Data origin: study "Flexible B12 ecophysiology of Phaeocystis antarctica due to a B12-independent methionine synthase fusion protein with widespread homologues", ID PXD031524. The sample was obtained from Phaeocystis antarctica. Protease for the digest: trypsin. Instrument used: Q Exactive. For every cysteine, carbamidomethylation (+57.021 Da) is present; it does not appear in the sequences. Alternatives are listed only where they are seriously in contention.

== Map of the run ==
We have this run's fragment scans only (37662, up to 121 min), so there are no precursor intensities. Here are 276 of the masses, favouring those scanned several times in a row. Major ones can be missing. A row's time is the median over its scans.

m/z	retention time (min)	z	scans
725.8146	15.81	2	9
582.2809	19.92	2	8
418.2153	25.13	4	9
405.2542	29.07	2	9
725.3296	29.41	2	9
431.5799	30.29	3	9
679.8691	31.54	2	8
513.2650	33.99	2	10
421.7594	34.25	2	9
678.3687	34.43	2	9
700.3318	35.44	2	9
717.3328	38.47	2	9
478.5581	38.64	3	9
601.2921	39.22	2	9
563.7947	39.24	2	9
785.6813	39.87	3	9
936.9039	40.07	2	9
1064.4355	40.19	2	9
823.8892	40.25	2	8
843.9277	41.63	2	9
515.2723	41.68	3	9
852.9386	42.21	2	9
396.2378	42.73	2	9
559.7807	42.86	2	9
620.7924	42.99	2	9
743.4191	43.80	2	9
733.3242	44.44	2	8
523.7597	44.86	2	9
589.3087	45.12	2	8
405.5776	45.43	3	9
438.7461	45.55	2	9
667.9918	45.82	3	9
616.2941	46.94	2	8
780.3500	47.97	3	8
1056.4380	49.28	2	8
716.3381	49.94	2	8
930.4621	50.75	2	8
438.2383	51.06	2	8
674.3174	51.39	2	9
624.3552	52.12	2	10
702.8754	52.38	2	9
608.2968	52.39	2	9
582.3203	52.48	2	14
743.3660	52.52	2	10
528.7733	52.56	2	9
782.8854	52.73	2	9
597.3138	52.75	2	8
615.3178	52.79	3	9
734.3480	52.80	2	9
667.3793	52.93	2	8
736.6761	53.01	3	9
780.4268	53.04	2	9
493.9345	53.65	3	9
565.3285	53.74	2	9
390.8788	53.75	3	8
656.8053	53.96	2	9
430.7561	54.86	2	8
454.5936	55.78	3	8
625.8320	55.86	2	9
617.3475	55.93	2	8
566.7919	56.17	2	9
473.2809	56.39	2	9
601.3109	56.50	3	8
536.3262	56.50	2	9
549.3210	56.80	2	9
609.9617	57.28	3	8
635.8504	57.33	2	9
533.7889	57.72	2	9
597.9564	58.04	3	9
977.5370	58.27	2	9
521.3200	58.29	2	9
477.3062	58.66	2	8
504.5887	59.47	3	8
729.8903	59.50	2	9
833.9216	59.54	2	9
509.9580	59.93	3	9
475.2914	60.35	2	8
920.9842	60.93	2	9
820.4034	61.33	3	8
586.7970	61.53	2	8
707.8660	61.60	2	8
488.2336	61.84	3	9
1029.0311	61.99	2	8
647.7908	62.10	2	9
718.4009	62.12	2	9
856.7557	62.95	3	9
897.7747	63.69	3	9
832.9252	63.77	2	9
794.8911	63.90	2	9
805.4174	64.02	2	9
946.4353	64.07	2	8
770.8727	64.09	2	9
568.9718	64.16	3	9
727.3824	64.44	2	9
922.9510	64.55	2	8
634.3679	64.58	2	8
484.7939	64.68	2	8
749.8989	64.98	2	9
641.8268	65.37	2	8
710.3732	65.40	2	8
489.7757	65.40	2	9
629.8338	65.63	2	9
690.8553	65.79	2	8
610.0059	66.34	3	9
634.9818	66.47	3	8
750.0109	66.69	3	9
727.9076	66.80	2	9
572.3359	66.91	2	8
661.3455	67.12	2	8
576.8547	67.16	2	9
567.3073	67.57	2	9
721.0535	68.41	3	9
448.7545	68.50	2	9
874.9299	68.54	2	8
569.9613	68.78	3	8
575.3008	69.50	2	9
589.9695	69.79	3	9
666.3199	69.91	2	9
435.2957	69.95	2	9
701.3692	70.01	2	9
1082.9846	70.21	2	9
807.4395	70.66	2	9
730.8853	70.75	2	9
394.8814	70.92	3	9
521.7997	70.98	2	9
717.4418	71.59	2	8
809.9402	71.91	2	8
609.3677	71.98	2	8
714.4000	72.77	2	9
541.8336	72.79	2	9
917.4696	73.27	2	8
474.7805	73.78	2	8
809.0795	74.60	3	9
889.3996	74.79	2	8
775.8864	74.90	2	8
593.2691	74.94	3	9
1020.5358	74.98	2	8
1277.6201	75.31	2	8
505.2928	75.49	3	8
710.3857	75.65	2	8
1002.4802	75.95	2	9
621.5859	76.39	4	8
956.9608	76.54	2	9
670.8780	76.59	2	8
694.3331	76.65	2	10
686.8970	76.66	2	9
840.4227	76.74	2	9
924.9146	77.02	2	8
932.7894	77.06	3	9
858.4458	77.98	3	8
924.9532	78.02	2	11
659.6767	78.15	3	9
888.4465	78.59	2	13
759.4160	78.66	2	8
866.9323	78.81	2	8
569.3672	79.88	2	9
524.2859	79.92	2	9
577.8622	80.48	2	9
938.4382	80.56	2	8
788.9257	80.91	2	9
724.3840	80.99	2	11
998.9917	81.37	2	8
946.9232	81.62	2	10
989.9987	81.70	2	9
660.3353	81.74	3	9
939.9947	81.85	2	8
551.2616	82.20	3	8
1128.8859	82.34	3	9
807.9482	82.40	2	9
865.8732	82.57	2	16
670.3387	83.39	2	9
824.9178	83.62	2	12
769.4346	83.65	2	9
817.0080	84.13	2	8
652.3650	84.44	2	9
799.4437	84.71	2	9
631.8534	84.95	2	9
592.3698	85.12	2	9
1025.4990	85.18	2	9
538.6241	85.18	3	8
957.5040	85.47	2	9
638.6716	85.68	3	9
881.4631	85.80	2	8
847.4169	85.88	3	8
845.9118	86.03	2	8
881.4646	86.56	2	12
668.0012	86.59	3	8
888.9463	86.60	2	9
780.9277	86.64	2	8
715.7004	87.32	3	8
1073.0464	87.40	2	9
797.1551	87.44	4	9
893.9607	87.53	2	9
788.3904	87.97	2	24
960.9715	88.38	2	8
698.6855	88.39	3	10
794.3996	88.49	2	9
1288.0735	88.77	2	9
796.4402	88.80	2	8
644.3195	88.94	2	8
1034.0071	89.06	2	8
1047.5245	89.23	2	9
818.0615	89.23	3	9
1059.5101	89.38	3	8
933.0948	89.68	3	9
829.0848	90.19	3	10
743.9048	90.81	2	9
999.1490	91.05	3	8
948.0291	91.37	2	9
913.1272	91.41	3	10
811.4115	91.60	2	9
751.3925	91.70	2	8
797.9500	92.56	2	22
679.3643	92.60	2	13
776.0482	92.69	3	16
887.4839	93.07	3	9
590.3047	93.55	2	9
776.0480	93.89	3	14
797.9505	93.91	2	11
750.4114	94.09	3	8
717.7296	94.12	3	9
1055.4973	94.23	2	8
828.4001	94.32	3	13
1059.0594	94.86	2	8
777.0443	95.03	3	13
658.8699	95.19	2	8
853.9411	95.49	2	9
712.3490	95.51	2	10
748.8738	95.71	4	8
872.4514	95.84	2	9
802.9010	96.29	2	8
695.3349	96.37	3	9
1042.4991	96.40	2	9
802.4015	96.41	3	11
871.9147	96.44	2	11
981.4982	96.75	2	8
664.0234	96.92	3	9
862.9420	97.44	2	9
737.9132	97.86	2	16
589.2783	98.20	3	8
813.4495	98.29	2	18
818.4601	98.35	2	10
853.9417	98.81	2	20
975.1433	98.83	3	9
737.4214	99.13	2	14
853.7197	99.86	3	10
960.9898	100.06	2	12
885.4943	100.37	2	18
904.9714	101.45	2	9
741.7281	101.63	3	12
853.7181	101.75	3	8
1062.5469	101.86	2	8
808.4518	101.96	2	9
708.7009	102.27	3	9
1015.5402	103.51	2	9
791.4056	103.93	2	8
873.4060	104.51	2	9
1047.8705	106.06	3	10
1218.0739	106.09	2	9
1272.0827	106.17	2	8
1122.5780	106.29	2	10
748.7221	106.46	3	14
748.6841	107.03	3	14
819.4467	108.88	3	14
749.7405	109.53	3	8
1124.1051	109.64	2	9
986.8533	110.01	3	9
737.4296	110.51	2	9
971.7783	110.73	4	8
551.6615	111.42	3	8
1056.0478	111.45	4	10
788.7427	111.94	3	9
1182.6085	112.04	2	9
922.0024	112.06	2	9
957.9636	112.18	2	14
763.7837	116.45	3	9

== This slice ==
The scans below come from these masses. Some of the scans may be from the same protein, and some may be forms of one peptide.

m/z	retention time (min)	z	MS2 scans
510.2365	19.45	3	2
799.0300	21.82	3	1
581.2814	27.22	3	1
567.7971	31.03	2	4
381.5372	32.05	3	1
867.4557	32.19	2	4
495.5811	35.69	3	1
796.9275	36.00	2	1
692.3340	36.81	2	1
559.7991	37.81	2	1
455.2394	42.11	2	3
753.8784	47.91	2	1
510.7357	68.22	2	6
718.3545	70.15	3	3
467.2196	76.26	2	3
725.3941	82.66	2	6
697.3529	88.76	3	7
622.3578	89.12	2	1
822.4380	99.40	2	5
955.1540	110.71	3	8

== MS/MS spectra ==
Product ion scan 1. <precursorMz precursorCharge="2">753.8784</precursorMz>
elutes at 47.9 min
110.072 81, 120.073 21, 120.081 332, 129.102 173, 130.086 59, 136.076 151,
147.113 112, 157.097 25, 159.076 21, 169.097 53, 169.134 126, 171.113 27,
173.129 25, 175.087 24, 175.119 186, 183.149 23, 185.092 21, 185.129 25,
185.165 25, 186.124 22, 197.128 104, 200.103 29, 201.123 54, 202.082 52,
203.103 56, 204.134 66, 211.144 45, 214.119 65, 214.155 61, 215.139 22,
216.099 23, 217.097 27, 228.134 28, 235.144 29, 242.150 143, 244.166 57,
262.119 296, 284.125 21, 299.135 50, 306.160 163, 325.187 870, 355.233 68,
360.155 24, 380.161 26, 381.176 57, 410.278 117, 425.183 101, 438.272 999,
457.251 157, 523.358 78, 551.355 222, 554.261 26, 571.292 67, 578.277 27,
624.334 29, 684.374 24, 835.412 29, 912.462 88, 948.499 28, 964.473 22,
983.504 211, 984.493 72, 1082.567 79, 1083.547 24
Putative IDs:
#1 FNYVANNLNPANR [high]
Identified fragments: Imm-F at 120.081, Imm-Y at 136.076, y1 at 175.119, b2 at 262.119, internal-LNP at 325.187, b3 at 425.183, y4 at 457.251, y5-NH3 at 554.261, y5 at 571.292, y6 at 684.374, y8 at 912.462, y9 at 983.504, y10 at 1082.567

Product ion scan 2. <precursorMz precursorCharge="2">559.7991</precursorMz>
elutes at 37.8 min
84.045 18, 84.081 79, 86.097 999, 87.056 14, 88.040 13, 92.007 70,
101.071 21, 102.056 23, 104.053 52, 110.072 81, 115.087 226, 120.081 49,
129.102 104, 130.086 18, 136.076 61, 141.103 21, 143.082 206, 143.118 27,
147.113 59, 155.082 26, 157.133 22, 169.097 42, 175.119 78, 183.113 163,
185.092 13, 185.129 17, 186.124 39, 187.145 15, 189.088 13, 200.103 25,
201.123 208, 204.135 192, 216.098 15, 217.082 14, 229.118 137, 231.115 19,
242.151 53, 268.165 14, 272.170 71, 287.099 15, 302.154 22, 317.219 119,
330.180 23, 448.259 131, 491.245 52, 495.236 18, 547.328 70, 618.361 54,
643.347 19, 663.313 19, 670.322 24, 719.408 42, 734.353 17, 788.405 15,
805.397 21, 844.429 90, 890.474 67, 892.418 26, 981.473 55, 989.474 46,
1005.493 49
Putative IDs:
#1 LDGNTAVMLGK [high]
Identified fragments: Imm-K-NH3 at 84.081, Imm-L/I at 86.097, Imm-N at 87.056, Imm-D at 88.040, Imm-M at 104.053, y1-H2O at 129.102, y1-NH3 at 130.086, y1 at 147.113, y2-H2O at 186.124, a2 at 201.123, y2 at 204.135, internal-NT at 216.098, b2 at 229.118, internal-VM at 231.115, internal-DGN at 287.099, internal-AVM at 302.154, y3 at 317.219, y4 at 448.259, y5 at 547.328, y6 at 618.361, y7 at 719.408, y9 at 890.474, y10 at 1005.493

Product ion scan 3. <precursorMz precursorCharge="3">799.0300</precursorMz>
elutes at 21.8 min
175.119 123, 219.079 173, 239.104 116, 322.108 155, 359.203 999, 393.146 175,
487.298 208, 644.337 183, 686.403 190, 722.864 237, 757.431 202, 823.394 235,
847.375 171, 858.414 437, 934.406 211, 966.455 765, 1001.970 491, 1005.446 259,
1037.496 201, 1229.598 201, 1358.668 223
Putative IDs:
#1 SSM[+15.9949]AASEAEASQSQQEAGAAKPSR [fairly high]
Identified fragments: y1 at 175.119, internal-M[+15.9949]A at 219.079, b3 at 322.108, y3 at 359.203, b4 at 393.146, y4 at 487.298, y7 at 686.403, y14^2 at 722.864, y8 at 757.431, y17^2 at 858.414, y19^2 at 966.455, y20^2 at 1001.970, y21^2 at 1037.496

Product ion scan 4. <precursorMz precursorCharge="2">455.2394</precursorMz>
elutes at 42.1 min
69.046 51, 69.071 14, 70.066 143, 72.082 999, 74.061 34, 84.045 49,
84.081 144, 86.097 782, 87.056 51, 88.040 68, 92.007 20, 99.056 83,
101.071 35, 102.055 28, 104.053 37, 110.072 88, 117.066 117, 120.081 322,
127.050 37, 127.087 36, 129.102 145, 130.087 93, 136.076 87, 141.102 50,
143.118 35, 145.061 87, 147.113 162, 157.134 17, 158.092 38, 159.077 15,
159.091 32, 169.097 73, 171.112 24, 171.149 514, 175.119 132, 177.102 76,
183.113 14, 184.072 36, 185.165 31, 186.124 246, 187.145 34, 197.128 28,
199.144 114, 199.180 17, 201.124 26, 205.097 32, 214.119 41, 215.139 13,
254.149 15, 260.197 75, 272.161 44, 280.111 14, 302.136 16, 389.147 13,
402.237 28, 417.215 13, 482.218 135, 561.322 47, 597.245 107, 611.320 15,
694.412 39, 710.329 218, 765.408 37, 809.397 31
Putative IDs:
#1 GSGFDSVLK [high]
Identified fragments: Imm-V at 72.082, Imm-K-NH3 at 84.081, Imm-L/I at 86.097, Imm-D at 88.040, a2 at 117.066, Imm-F at 120.081, b2-H2O at 127.050, y1-H2O at 129.102, y1-NH3 at 130.087, b2 at 145.061, y1 at 147.113, internal-GF-CO at 177.102, b3-H2O at 184.072, internal-GF at 205.097, y4-NH3^2 at 215.139, y2 at 260.197, y5-H2O^2 at 272.161, internal-DSV at 302.136, y5 at 561.322, y7 at 765.408

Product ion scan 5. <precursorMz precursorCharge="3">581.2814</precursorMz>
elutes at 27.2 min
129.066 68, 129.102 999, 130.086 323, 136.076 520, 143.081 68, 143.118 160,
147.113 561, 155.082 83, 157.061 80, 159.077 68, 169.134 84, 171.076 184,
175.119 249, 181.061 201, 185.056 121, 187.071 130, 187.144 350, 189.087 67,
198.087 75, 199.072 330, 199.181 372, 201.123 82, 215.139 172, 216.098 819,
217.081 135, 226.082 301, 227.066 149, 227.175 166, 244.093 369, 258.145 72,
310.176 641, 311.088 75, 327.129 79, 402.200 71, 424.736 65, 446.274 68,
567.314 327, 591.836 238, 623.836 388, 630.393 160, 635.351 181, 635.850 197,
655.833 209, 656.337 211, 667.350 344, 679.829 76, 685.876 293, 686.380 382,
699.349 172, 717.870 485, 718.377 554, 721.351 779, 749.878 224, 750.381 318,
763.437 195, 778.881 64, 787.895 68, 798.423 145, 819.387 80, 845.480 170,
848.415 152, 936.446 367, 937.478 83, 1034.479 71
Putative IDs:
#1 NETSPM[+15.9949]RM[+15.9949]PVSGIYK [high]
Identified fragments: y1-H2O at 129.102, y1-NH3 at 130.086, Imm-Y at 136.076, y1 at 147.113, a2 at 216.098, b2-H2O at 226.082, b2-NH3 at 227.066, b2 at 244.093, internal-SGI at 258.145, y2 at 310.176, b3-H2O at 327.129, y5 at 567.314, y11-CH4SO^2 at 623.836, y11^2 at 655.833, y11^2 iso1 at 656.337, y12-CH4SO^2 at 667.350, y12^2 at 699.349, y13-CH4SO^2 at 717.870, y13-CH4SO^2 iso1 at 718.377, y13^2 at 749.878, y13^2 iso1 at 750.381, y7 at 763.437

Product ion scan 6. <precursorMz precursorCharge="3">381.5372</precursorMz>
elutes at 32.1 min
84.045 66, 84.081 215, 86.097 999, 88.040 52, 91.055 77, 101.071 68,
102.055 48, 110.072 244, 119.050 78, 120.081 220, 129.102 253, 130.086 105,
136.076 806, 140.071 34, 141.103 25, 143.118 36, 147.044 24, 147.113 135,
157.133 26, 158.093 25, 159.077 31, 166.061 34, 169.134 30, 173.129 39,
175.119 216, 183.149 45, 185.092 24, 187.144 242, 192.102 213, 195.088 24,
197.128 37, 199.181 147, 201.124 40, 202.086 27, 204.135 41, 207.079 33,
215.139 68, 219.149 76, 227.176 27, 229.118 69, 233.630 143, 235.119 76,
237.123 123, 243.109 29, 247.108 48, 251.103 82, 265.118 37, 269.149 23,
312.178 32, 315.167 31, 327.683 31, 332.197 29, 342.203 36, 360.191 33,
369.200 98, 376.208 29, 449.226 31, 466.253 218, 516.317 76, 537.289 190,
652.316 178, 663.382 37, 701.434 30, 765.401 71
Putative IDs:
#1 YTIIDAPGHR [high]
Identified fragments: Imm-L/I at 86.097, Imm-D at 88.040, Imm-H at 110.072, Imm-Y at 136.076, y1-NH3 at 158.093, y1 at 175.119, internal-TI-CO at 187.144, internal-GH at 195.088, internal-TI-H2O at 197.128, internal-II-CO at 199.181, internal-ID-CO at 201.124, internal-TI at 215.139, internal-II at 227.176, internal-ID at 229.118, y4^2 at 233.630, a2 at 237.123, b2-H2O at 247.108, b2 at 265.118, y5^2 at 269.149, y2 at 312.178, internal-IID at 342.203, b3-H2O at 360.191, y3 at 369.200, y4-NH3 at 449.226, y4 at 466.253, y5 at 537.289, y6 at 652.316, y7 at 765.401

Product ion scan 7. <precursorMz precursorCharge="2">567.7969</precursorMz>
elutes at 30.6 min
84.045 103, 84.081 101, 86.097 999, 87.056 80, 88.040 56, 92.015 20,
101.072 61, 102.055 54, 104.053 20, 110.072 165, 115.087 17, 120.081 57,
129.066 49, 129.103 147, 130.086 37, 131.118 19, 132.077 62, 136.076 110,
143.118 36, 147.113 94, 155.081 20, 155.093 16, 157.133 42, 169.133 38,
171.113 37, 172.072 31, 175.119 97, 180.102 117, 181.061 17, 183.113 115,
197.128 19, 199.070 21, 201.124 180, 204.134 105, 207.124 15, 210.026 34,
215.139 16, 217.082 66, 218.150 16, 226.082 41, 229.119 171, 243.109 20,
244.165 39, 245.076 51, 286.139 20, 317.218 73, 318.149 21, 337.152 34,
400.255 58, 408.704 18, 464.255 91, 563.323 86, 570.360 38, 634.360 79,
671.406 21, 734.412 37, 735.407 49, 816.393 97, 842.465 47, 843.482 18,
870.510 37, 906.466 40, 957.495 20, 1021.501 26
Against scan 2, this peptide measures about 16.00 Da heavier. Shared peaks include that scan's b2, y1, y2 and y3. Shifted by that mass: that scan's y4 to 464.255, y5 to 563.323, y6 to 634.360, y7 to 735.407, y9 to 906.466.
Putative IDs:
#1 LDGNTAVM[+15.9949]LGK [high]
Identified fragments: Imm-K-NH3 at 84.081, Imm-L/I at 86.097, Imm-N at 87.056, Imm-D at 88.040, Imm-M at 104.053, y1-H2O at 129.103, y1-NH3 at 130.086, internal-AV-CO at 143.118, y1 at 147.113, internal-AV at 171.113, internal-GN at 172.072, a2 at 201.124, y2 at 204.134, b2 at 229.119, b3 at 286.139, y3 at 317.218, internal-AVM[+15.9949] at 318.149, y4-CH4SO at 400.255, y4 at 464.255, y5 at 563.323, y6-CH4SO at 570.360, y6 at 634.360, y7-CH4SO at 671.406, y7 at 735.407, y9 at 906.466, y10-CH4SO at 957.495, y10 at 1021.501

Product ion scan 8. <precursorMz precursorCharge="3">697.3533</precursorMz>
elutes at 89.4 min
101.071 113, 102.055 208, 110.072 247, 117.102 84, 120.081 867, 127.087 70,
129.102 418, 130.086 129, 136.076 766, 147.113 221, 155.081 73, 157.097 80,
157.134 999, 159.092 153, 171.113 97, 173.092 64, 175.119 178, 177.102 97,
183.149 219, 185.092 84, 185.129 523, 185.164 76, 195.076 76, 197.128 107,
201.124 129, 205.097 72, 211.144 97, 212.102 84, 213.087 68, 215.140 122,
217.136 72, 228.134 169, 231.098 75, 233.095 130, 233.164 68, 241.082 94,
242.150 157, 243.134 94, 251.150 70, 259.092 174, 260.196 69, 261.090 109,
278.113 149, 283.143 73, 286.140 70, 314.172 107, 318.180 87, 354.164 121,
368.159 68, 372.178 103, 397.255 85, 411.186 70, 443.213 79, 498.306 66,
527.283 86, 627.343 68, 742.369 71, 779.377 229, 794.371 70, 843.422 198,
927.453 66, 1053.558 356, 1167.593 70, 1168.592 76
Putative IDs:
#1 AIEELGFYNPLTDETHLK [high]
Identified fragments: Imm-E at 102.055, Imm-H at 110.072, Imm-F at 120.081, y1-H2O at 129.102, y1-NH3 at 130.086, Imm-Y at 136.076, y1 at 147.113, a2 at 157.134, internal-LG at 171.113, internal-GF-CO at 177.102, internal-PL-CO at 183.149, b2 at 185.129, internal-LT-H2O at 197.128, internal-GF at 205.097, internal-PL at 211.144, internal-NP at 212.102, internal-ET-H2O at 213.087, internal-LT at 215.140, internal-ET at 231.098, internal-EE-H2O at 241.082, internal-IE at 243.134, internal-HL at 251.150, internal-EE at 259.092, y2 at 260.196, internal-YN at 278.113, b3 at 314.172, internal-LGF at 318.180, internal-IEE-H2O at 354.164, internal-GFY at 368.159, internal-IEE at 372.178, y3 at 397.255, b4 at 443.213, y4 at 498.306, y9^2 at 527.283, y5 at 627.343, y6 at 742.369, y7 at 843.422, y9 at 1053.558, y10 at 1167.593, y10 iso1 at 1168.592

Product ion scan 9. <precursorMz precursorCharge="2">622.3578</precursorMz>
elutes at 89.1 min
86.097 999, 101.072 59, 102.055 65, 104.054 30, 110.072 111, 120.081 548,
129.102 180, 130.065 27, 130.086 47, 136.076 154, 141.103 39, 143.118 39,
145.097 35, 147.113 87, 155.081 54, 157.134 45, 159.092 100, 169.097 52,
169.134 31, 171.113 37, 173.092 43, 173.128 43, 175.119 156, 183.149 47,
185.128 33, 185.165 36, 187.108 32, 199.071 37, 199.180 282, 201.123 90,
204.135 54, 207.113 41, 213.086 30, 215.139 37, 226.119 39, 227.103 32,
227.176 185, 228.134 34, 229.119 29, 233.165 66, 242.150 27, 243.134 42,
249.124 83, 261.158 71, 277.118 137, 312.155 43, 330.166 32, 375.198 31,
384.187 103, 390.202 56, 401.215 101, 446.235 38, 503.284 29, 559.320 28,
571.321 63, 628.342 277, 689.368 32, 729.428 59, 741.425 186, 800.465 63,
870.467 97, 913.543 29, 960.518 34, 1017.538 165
Putative IDs:
#1 LLFELGGIPER [high]
Identified fragments: Imm-L/I at 86.097, Imm-E at 102.055, Imm-F at 120.081, internal-LG-CO at 143.118, internal-LG at 171.113, y1 at 175.119, a2 at 199.180, internal-EL-CO at 215.139, internal-PE at 227.103, b2 at 227.176, internal-LGG at 228.134, internal-LF-CO at 233.165, internal-EL at 243.134, internal-FE-CO at 249.124, internal-LF at 261.158, internal-FE at 277.118, y3-NH3 at 384.187, internal-LFE at 390.202, y3 at 401.215, b4 at 503.284, y5 at 571.321, y6 at 628.342, y7 at 741.425, y8 at 870.467, y9 at 1017.538

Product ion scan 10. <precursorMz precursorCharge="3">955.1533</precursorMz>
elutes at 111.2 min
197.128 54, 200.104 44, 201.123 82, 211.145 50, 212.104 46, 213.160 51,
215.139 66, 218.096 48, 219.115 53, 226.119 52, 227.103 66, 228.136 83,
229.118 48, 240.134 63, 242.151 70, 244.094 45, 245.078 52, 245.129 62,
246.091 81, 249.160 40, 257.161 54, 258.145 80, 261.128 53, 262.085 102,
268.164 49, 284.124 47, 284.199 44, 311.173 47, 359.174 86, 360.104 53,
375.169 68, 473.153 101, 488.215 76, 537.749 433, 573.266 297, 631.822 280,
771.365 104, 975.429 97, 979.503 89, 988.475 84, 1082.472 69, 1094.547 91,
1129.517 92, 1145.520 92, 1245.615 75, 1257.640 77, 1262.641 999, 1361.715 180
Putative IDs:
#1 NM[+15.9949]ISGAAQADVALLMVPADGNFTTAIQK [fairly high]
Identified fragments: internal-VP at 197.128, internal-AQ at 200.104, internal-IS at 201.123, internal-IQ at 242.151, internal-ADG at 244.094, y2-H2O at 257.161, y2-NH3 at 258.145, internal-M[+15.9949]I at 261.128, b2 at 262.085, internal-VPA at 268.164, internal-PAD at 284.124, internal-VAL at 284.199, b3-CH4SO at 311.173, b3 at 375.169, y12^2 at 631.822, b10 at 975.429, y9 at 979.503, y10 at 1094.547, b12 at 1145.520, y12-NH3 at 1245.615, y12 at 1262.641, y13 at 1361.715

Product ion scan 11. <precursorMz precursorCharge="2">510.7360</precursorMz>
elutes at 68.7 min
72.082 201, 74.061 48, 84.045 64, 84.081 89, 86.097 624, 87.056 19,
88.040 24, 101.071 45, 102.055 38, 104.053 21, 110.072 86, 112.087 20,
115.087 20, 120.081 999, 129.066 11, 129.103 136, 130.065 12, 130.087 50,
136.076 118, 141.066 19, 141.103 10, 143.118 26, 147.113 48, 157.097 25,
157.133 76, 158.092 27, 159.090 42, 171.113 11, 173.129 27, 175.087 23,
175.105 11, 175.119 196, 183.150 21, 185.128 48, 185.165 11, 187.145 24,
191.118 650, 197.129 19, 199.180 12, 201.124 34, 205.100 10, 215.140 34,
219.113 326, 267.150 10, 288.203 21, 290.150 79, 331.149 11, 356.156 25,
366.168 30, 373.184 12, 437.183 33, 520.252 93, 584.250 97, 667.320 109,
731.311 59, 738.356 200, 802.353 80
Putative IDs:
#1 AFAFFM[+15.9949]DR [high]
Identified fragments: Imm-D at 88.040, Imm-M at 104.053, Imm-R-NH3 at 112.087, Imm-F at 120.081, y1-NH3 at 158.092, y1 at 175.119, a2 at 191.118, b2 at 219.113, b3 at 290.150, y5^2 at 366.168, y3-CH4SO at 373.184, y3 at 437.183, y4-CH4SO at 520.252, y4 at 584.250, y5-CH4SO at 667.320, b6 at 731.311, y6-CH4SO at 738.356, y6 at 802.353

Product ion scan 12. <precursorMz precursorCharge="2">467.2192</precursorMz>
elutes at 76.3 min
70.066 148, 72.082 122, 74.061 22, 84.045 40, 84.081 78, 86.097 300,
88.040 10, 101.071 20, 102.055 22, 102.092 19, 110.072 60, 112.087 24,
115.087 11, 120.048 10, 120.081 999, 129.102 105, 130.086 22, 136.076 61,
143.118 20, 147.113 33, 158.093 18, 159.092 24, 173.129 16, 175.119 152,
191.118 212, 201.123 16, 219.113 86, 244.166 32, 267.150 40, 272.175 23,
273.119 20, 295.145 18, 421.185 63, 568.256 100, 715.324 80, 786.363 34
Putative IDs:
#1 FAFFMDR [high]
Identified fragments: Imm-D at 88.040, Imm-R-NH3 at 112.087, Imm-F at 120.081, y1-NH3 at 158.093, y1 at 175.119, a2 at 191.118, b2 at 219.113, internal-FF-CO at 267.150, y2-NH3 at 273.119, internal-FF at 295.145, y3 at 421.185, y4 at 568.256, y5 at 715.324, y6 at 786.363

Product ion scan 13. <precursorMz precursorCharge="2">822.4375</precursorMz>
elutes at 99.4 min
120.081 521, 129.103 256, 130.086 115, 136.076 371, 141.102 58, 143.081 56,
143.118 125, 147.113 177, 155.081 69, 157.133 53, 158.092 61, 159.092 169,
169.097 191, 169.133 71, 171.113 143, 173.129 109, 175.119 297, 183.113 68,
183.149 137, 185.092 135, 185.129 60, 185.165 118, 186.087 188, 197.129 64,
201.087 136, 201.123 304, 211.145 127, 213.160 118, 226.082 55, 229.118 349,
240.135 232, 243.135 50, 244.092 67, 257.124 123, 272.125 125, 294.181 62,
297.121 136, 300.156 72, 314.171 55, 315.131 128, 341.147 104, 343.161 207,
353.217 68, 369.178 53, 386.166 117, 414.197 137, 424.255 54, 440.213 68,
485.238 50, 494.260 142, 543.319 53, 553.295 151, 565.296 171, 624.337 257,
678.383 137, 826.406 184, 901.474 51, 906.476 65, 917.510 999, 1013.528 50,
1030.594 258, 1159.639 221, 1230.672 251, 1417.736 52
Putative IDs:
#1 VENAAELPAALAEAFK [high]
Identified fragments: Imm-F at 120.081, y1-H2O at 129.103, y1-NH3 at 130.086, internal-PA-CO at 141.102, internal-AA at 143.081, y1 at 147.113, internal-AL-CO at 157.133, internal-NA-CO at 158.092, internal-PA at 169.097, internal-LP-CO at 183.149, internal-AL at 185.129, internal-NA at 186.087, internal-AE at 201.087, a2 at 201.123, internal-LP at 211.145, internal-EN-H2O at 226.082, b2 at 229.118, internal-PAA at 240.135, internal-EL at 243.135, internal-EN at 244.092, internal-NAA at 257.124, internal-AAE at 272.125, y2 at 294.181, internal-ENA-H2O at 297.121, internal-AEL at 314.171, internal-ENA at 315.131, b3 at 343.161, internal-LPAA at 353.217, internal-ENAA at 386.166, b4 at 414.197, internal-PAALA at 424.255, b5 at 485.238, y4 at 494.260, internal-PAALAE at 553.295, y5 at 565.296, y6 at 678.383, y9 at 917.510, y10 at 1030.594, y11 at 1159.639, y12 at 1230.672

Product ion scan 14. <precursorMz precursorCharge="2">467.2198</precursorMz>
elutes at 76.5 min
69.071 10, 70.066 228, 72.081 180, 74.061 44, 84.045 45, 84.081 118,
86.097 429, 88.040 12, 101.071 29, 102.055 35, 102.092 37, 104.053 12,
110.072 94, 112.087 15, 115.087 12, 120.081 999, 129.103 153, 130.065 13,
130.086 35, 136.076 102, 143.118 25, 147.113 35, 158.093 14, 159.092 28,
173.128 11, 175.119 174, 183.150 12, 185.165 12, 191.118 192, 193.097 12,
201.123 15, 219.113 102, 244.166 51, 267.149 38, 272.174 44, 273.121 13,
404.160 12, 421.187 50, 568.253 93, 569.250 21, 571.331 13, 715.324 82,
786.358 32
The same precursor as scan 12 and at about the same time. Recurring here: that scan's b2, y1, y3, y4, y5 and y6.
Putative IDs:
#1 FAFFMDR [high]
Identified fragments: Imm-D at 88.040, Imm-M at 104.053, Imm-R-NH3 at 112.087, Imm-F at 120.081, y1-NH3 at 158.093, y1 at 175.119, a2 at 191.118, b2 at 219.113, y2-NH3 at 273.121, y3-NH3 at 404.160, y3 at 421.187, y4 at 568.253, y5 at 715.324, y6 at 786.358

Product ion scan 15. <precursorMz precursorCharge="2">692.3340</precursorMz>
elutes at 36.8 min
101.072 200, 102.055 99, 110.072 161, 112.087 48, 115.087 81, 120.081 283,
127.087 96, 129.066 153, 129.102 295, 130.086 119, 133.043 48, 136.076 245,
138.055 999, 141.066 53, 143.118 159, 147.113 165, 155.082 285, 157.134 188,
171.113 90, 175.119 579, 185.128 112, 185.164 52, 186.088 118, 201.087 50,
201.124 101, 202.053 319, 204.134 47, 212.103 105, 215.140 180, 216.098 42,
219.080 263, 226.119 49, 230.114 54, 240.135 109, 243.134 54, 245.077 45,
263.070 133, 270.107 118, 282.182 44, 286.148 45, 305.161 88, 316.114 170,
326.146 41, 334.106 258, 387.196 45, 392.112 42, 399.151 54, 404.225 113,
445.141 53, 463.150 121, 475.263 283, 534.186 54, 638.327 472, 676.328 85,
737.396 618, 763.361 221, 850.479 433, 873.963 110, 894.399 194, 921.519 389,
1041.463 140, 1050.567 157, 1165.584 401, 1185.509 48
Putative IDs:
#1 GEM[+15.9949]EALKAAEYR [medium]
Identified fragments: Imm-E at 102.055, Imm-R-NH3 at 112.087, Imm-Y at 136.076, y1 at 175.119, b3-CH4SO at 270.107, b3 at 334.106, b4-CH4SO at 399.151, b4-H2O at 445.141, b4 at 463.150, b5 at 534.186, y6 at 737.396, y7 at 850.479, y8 at 921.519, y9 at 1050.567

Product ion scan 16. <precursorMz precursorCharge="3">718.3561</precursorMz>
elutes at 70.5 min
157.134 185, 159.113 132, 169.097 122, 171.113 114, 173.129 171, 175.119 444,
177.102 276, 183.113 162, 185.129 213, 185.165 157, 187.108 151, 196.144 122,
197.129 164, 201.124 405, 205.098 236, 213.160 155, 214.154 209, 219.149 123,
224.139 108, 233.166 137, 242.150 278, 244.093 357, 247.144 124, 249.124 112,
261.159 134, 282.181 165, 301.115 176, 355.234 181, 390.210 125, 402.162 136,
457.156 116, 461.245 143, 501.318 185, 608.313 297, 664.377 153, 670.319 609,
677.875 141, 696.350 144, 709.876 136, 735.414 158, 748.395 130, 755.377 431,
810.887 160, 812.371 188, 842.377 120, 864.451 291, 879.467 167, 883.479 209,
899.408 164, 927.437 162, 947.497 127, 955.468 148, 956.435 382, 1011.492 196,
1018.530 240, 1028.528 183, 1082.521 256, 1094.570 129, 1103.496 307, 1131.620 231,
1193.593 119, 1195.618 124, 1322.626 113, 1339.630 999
Putative IDs:
#1 ISVTDQGLPDEDKFFATNR [high]
Identified fragments: a2 at 173.129, y1 at 175.119, b2-H2O at 183.113, b2 at 201.124, b3-H2O at 282.181, internal-DQG at 301.115, y3 at 390.210, internal-TDQG at 402.162, internal-PDED at 457.156, y4 at 461.245, y5 at 608.313, y11^2 at 670.319, y6 at 755.377, y14-NH3^2 at 810.887, y7 at 883.479, y16^2 at 927.437, y18-H2O^2 at 1011.492, y11 at 1339.630

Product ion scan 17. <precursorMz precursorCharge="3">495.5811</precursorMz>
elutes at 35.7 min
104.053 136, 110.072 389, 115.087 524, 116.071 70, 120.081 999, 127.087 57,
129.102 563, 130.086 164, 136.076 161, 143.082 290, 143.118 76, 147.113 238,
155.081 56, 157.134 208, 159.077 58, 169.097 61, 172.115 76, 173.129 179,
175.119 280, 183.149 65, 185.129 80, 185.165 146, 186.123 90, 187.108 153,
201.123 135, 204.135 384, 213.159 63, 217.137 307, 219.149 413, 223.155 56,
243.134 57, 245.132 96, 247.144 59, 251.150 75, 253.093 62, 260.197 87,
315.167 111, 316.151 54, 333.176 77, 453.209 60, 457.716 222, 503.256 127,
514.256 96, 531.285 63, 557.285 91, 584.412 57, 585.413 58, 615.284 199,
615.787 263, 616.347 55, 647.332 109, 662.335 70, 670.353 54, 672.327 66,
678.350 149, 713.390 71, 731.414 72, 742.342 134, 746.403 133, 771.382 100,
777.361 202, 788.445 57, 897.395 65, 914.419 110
Putative IDs:
#1 AAISDLHDSELEGK [high]
Identified fragments: Imm-H at 110.072, a2 at 115.087, y1-H2O at 129.102, y1-NH3 at 130.086, b2 at 143.082, y1 at 147.113, y2-H2O at 186.123, y2-NH3 at 187.108, y2 at 204.135, y3-H2O at 315.167, y3-NH3 at 316.151, y3 at 333.176, internal-SDLH at 453.209, y8^2 at 457.716, y9^2 at 514.256, y5-H2O at 557.285, y11^2 at 615.284, y11^2 iso1 at 615.787, y6 at 662.335, y7 at 777.361, y8-NH3 at 897.395, y8 at 914.419

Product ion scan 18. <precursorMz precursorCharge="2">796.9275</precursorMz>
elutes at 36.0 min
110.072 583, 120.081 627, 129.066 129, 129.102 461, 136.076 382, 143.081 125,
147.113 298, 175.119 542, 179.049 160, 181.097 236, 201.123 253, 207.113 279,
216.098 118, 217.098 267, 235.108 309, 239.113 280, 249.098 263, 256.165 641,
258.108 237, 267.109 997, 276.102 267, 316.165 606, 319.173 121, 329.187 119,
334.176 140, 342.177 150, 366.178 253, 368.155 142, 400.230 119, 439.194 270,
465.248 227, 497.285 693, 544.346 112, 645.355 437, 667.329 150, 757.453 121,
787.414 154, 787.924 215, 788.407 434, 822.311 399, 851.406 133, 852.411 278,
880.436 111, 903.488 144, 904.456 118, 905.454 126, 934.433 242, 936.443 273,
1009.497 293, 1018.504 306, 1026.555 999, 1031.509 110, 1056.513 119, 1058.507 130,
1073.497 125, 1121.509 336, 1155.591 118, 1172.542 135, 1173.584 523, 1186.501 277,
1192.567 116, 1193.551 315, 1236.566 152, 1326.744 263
Putative IDs:
#1 HETAKPGDNVGLNIK [high]
Identified fragments: Imm-H at 110.072, y1-H2O at 129.102, y1 at 147.113, a2 at 239.113, b2-H2O at 249.098, b2 at 267.109, b3 at 368.155, b4 at 439.194, y5 at 544.346, b13^2 at 667.329, y7 at 757.453, p-H2O^2 at 787.924, p-NH3^2 at 788.407, y10 at 1026.555, y13 at 1326.744

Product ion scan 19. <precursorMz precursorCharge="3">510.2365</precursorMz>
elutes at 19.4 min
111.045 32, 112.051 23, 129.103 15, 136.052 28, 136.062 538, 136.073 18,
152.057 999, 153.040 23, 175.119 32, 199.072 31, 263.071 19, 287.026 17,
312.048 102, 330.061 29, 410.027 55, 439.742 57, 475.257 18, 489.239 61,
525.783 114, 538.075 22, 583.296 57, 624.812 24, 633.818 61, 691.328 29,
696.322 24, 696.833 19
Putative IDs:
#1 M[+15.9949]DTDTAGPYSK[+42.0470]ER [medium]
Identified fragments: Imm-Y at 136.073, y1 at 175.119, b2-CH4SO at 199.072, b2 at 263.071, y7^2 at 439.742, y8^2 at 475.257, y9^2 at 525.783, y10^2 at 583.296, y11-H2O^2 at 624.812, y11^2 at 633.818, y12^2 at 691.328

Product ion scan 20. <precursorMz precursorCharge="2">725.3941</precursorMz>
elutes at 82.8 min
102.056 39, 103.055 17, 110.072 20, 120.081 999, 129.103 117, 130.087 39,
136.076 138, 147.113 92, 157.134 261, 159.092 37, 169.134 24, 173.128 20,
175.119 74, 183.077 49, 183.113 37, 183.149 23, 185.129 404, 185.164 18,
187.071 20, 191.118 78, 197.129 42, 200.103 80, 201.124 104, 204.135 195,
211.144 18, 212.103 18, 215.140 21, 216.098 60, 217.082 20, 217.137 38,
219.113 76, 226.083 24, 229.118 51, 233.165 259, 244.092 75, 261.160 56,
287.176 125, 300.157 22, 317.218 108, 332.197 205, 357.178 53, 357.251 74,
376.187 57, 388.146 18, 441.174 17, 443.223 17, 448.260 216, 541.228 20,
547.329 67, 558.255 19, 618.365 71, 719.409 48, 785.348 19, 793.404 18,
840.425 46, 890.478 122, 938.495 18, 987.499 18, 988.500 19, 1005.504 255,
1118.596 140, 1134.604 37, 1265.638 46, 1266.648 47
Relative to scan 2, this peptide measures about 331.19 Da heavier. Shared peaks include scan 2's y2, y3, y4, y5, y6, y7, y9 and y10.
Putative IDs:
#1 IAFLDGNTAVMLGK [high]
Identified fragments: Imm-F at 120.081, y1-H2O at 129.103, y1-NH3 at 130.087, y1 at 147.113, a2 at 157.134, b2 at 185.129, internal-AF-CO at 191.118, internal-LD-CO at 201.124, y2 at 204.135, internal-NT at 216.098, internal-AF at 219.113, internal-LD at 229.118, internal-FL-CO at 233.165, internal-FL at 261.160, y3 at 317.218, b3 at 332.197, internal-FLD at 376.187, internal-DGNT at 388.146, y4 at 448.260, y5 at 547.329, y6 at 618.365, y7 at 719.409, y9 at 890.478, y10-H2O at 987.499, y10-H2O iso1 at 988.500, y10 at 1005.504, y11 at 1118.596

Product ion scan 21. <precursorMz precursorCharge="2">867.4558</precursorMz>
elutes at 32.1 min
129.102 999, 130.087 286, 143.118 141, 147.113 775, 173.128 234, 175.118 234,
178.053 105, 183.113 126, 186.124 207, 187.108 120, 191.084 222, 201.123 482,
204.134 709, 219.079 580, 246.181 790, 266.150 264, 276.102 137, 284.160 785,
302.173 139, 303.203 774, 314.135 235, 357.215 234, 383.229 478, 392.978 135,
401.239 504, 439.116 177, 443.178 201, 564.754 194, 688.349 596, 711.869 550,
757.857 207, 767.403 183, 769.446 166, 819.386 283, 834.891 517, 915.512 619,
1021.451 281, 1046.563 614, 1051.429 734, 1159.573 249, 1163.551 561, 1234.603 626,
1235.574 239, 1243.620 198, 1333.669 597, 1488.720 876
Putative IDs:
#1 VTTVVAK[+14.0157]SDMP[+15.9949]AEEVK [fairly high]
Identified fragments: y1-H2O at 129.102, y1-NH3 at 130.087, y1 at 147.113, a2 at 173.128, b2-H2O at 183.113, b2 at 201.123, y2 at 246.181, b3-H2O at 284.160, b3 at 302.173, internal-P[+15.9949]AE at 314.135, y3-H2O at 357.215, b4-H2O at 383.229, b4 at 401.239, internal-P[+15.9949]AEE at 443.178, y6 at 688.349, y14^2 at 767.403, y7 at 819.386, b9 at 915.512, y9 at 1021.451, b10 at 1046.563, y10 at 1163.551, y11 at 1234.603, y12 at 1333.669, b14 at 1488.720

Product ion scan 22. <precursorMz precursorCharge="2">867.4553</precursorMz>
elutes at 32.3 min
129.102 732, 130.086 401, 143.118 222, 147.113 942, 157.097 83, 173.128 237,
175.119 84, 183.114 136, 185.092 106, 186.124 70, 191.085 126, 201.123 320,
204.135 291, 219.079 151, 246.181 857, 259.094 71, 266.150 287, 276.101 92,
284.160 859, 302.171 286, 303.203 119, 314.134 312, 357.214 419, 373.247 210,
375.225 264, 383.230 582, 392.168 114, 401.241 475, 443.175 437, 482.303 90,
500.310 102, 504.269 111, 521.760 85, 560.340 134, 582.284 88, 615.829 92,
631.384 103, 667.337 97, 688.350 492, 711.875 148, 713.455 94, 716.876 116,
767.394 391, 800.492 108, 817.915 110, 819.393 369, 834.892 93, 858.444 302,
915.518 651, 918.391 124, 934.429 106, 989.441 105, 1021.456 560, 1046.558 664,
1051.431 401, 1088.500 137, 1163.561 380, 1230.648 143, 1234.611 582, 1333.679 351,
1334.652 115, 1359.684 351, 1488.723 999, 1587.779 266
The same precursor as scan 21 and at about the same time. Shared peaks include that scan's y2, y6, y7, y9, y10, y11, y12 and y14^2.
Putative IDs:
#1 VTTVVAK[+14.0157]SDMP[+15.9949]AEEVK [fairly high]
Identified fragments: y1-H2O at 129.102, y1-NH3 at 130.086, y1 at 147.113, internal-P[+15.9949]A-CO at 157.097, a2 at 173.128, b2-H2O at 183.114, internal-P[+15.9949]A at 185.092, b2 at 201.123, y2 at 246.181, internal-EE at 259.094, b3-H2O at 284.160, b3 at 302.171, internal-P[+15.9949]AE at 314.134, y3-H2O at 357.214, a4 at 373.247, y3 at 375.225, b4-H2O at 383.230, b4 at 401.241, internal-P[+15.9949]AEE at 443.175, b5-H2O at 482.303, b5 at 500.310, y4 at 504.269, y10^2 at 582.284, b12^2 at 615.829, y12^2 at 667.337, y6 at 688.350, b7 at 713.455, y13^2 at 716.876, y14^2 at 767.394, b8 at 800.492, y15^2 at 817.915, y7 at 819.393, p-H2O^2 at 858.444, b9 at 915.518, y8 at 934.429, y9 at 1021.456, b10 at 1046.558, y10 at 1163.561, b12 at 1230.648, y11 at 1234.611, y12 at 1333.679, b13 at 1359.684, b14 at 1488.723, b15 at 1587.779

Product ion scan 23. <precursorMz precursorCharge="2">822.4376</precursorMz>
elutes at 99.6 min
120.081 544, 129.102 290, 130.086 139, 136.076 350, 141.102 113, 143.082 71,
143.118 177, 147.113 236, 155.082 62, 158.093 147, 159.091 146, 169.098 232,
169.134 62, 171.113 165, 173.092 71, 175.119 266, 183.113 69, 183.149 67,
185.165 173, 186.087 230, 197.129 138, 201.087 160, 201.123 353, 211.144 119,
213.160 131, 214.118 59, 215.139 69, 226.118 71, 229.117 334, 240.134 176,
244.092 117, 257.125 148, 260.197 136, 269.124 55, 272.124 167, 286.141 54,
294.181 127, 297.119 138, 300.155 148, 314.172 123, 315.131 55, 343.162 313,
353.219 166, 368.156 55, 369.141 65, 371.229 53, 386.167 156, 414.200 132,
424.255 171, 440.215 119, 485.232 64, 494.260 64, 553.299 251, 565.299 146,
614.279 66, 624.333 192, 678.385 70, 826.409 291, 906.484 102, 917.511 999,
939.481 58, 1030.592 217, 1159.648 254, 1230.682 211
Same precursor as scan 13 and at about the same time. Recurring here: scan 13's y2, y4, y5, y6, y9, y10, y11 and y12.
Putative IDs:
#1 VENAAELPAALAEAFK [high]
Identified fragments: Imm-F at 120.081, y1-H2O at 129.102, y1-NH3 at 130.086, y1 at 147.113, a2 at 201.123, b2 at 229.117, internal-PAA at 240.134, internal-NAA at 257.125, internal-AAE at 272.124, y2 at 294.181, internal-ENA-H2O at 297.119, internal-AEL at 314.172, internal-ENA at 315.131, b3 at 343.162, internal-LPAA at 353.219, internal-ENAA at 386.167, b4 at 414.200, internal-PAALA at 424.255, b5 at 485.232, y4 at 494.260, internal-PAALAE at 553.299, y5 at 565.299, b6 at 614.279, y6 at 678.385, y9 at 917.511, y10 at 1030.592, y11 at 1159.648, y12 at 1230.682

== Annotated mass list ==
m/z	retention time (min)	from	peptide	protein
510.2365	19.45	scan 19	M[+15.9949]DTDTAGPYSK[+42.0470]ER (uncertain)	Tr-type G domain-containing protein (A0A7S0ELL7), if the peptide is right
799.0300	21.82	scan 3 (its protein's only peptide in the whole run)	SSM[+15.9949]AASEAEASQSQQEAGAAKPSR	Rad21/Rec8-like protein N-terminal domain-containing protein (A0A7S0EXJ0) (rests on one peptide)
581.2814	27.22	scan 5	NETSPM[+15.9949]RM[+15.9949]PVSGIYK	Tr-type G domain-containing protein (A0A7S0ELL7)
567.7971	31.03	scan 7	LDGNTAVM[+15.9949]LGK	Tr-type G domain-containing protein (A0A7S0ELL7)
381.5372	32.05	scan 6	YTIIDAPGHR	Tr-type G domain-containing protein (A0A7S0ELL7)
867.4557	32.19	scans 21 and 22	VTTVVAK[+14.0157]SDMP[+15.9949]AEEVK	Tr-type G domain-containing protein (A0A7S0ELL7)
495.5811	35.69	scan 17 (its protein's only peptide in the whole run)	AAISDLHDSELEGK	RRM domain-containing protein (A0A7S0E1J8) (rests on one peptide)
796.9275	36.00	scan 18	HETAKPGDNVGLNIK	Tr-type G domain-containing protein (A0A7S0ELL7)
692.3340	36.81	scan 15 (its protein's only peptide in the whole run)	GEM[+15.9949]EALKAAEYR (uncertain)	glutamate synthase (ferredoxin) (A0A7S0E4C7), if the peptide is right (rests on one peptide)
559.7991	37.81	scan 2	LDGNTAVMLGK	Tr-type G domain-containing protein (A0A7S0ELL7)
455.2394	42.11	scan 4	GSGFDSVLK	NAD(P)-binding domain-containing protein (A0A7S0F645)
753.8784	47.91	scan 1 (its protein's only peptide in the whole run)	FNYVANNLNPANR	Uncharacterized protein (A0A7S0DXU9) (rests on one peptide)
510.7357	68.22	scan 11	AFAFFM[+15.9949]DR	Tr-type G domain-containing protein (A0A7S0ELL7)
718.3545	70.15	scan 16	ISVTDQGLPDEDKFFATNR	D-alanine--D-alanine ligase C-terminal domain-containing protein (A0A7S0HX27)
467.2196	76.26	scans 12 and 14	FAFFMDR	Tr-type G domain-containing protein (A0A7S0ELL7)
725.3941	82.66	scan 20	IAFLDGNTAVMLGK	Tr-type G domain-containing protein (A0A7S0ELL7)
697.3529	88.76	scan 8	AIEELGFYNPLTDETHLK	rps16
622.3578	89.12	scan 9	LLFELGGIPER	Tr-type G domain-containing protein (A0A7S0ELL7)
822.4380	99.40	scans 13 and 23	VENAAELPAALAEAFK	D-alanine--D-alanine ligase C-terminal domain-containing protein (A0A7S0HX27)
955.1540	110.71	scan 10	NM[+15.9949]ISGAAQADVALLMVPADGNFTTAIQK	Tr-type G domain-containing protein (A0A7S0ELL7)

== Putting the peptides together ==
- Scans 2, 5, 6, 7, 9, 10, 11, 12, 14, 18, 20, 21 and 22: 10 peptides of Tr-type G domain-containing protein (PANT1444_LOCUS10410, A0A7S0ELL7). These scans cover residues 28-38, 56-63, 88-97, 102-129, 257-271, 320-334 and 446-475 of its 479 residues. Scan 19 may belong here too.
- Scans 13, 16 and 23: 2 peptides of D-alanine--D-alanine ligase C-terminal domain-containing protein (PANT1444_LOCUS17560, A0A7S0HX27). These scans cover residues 6-21 and 74-92 of its 141 residues.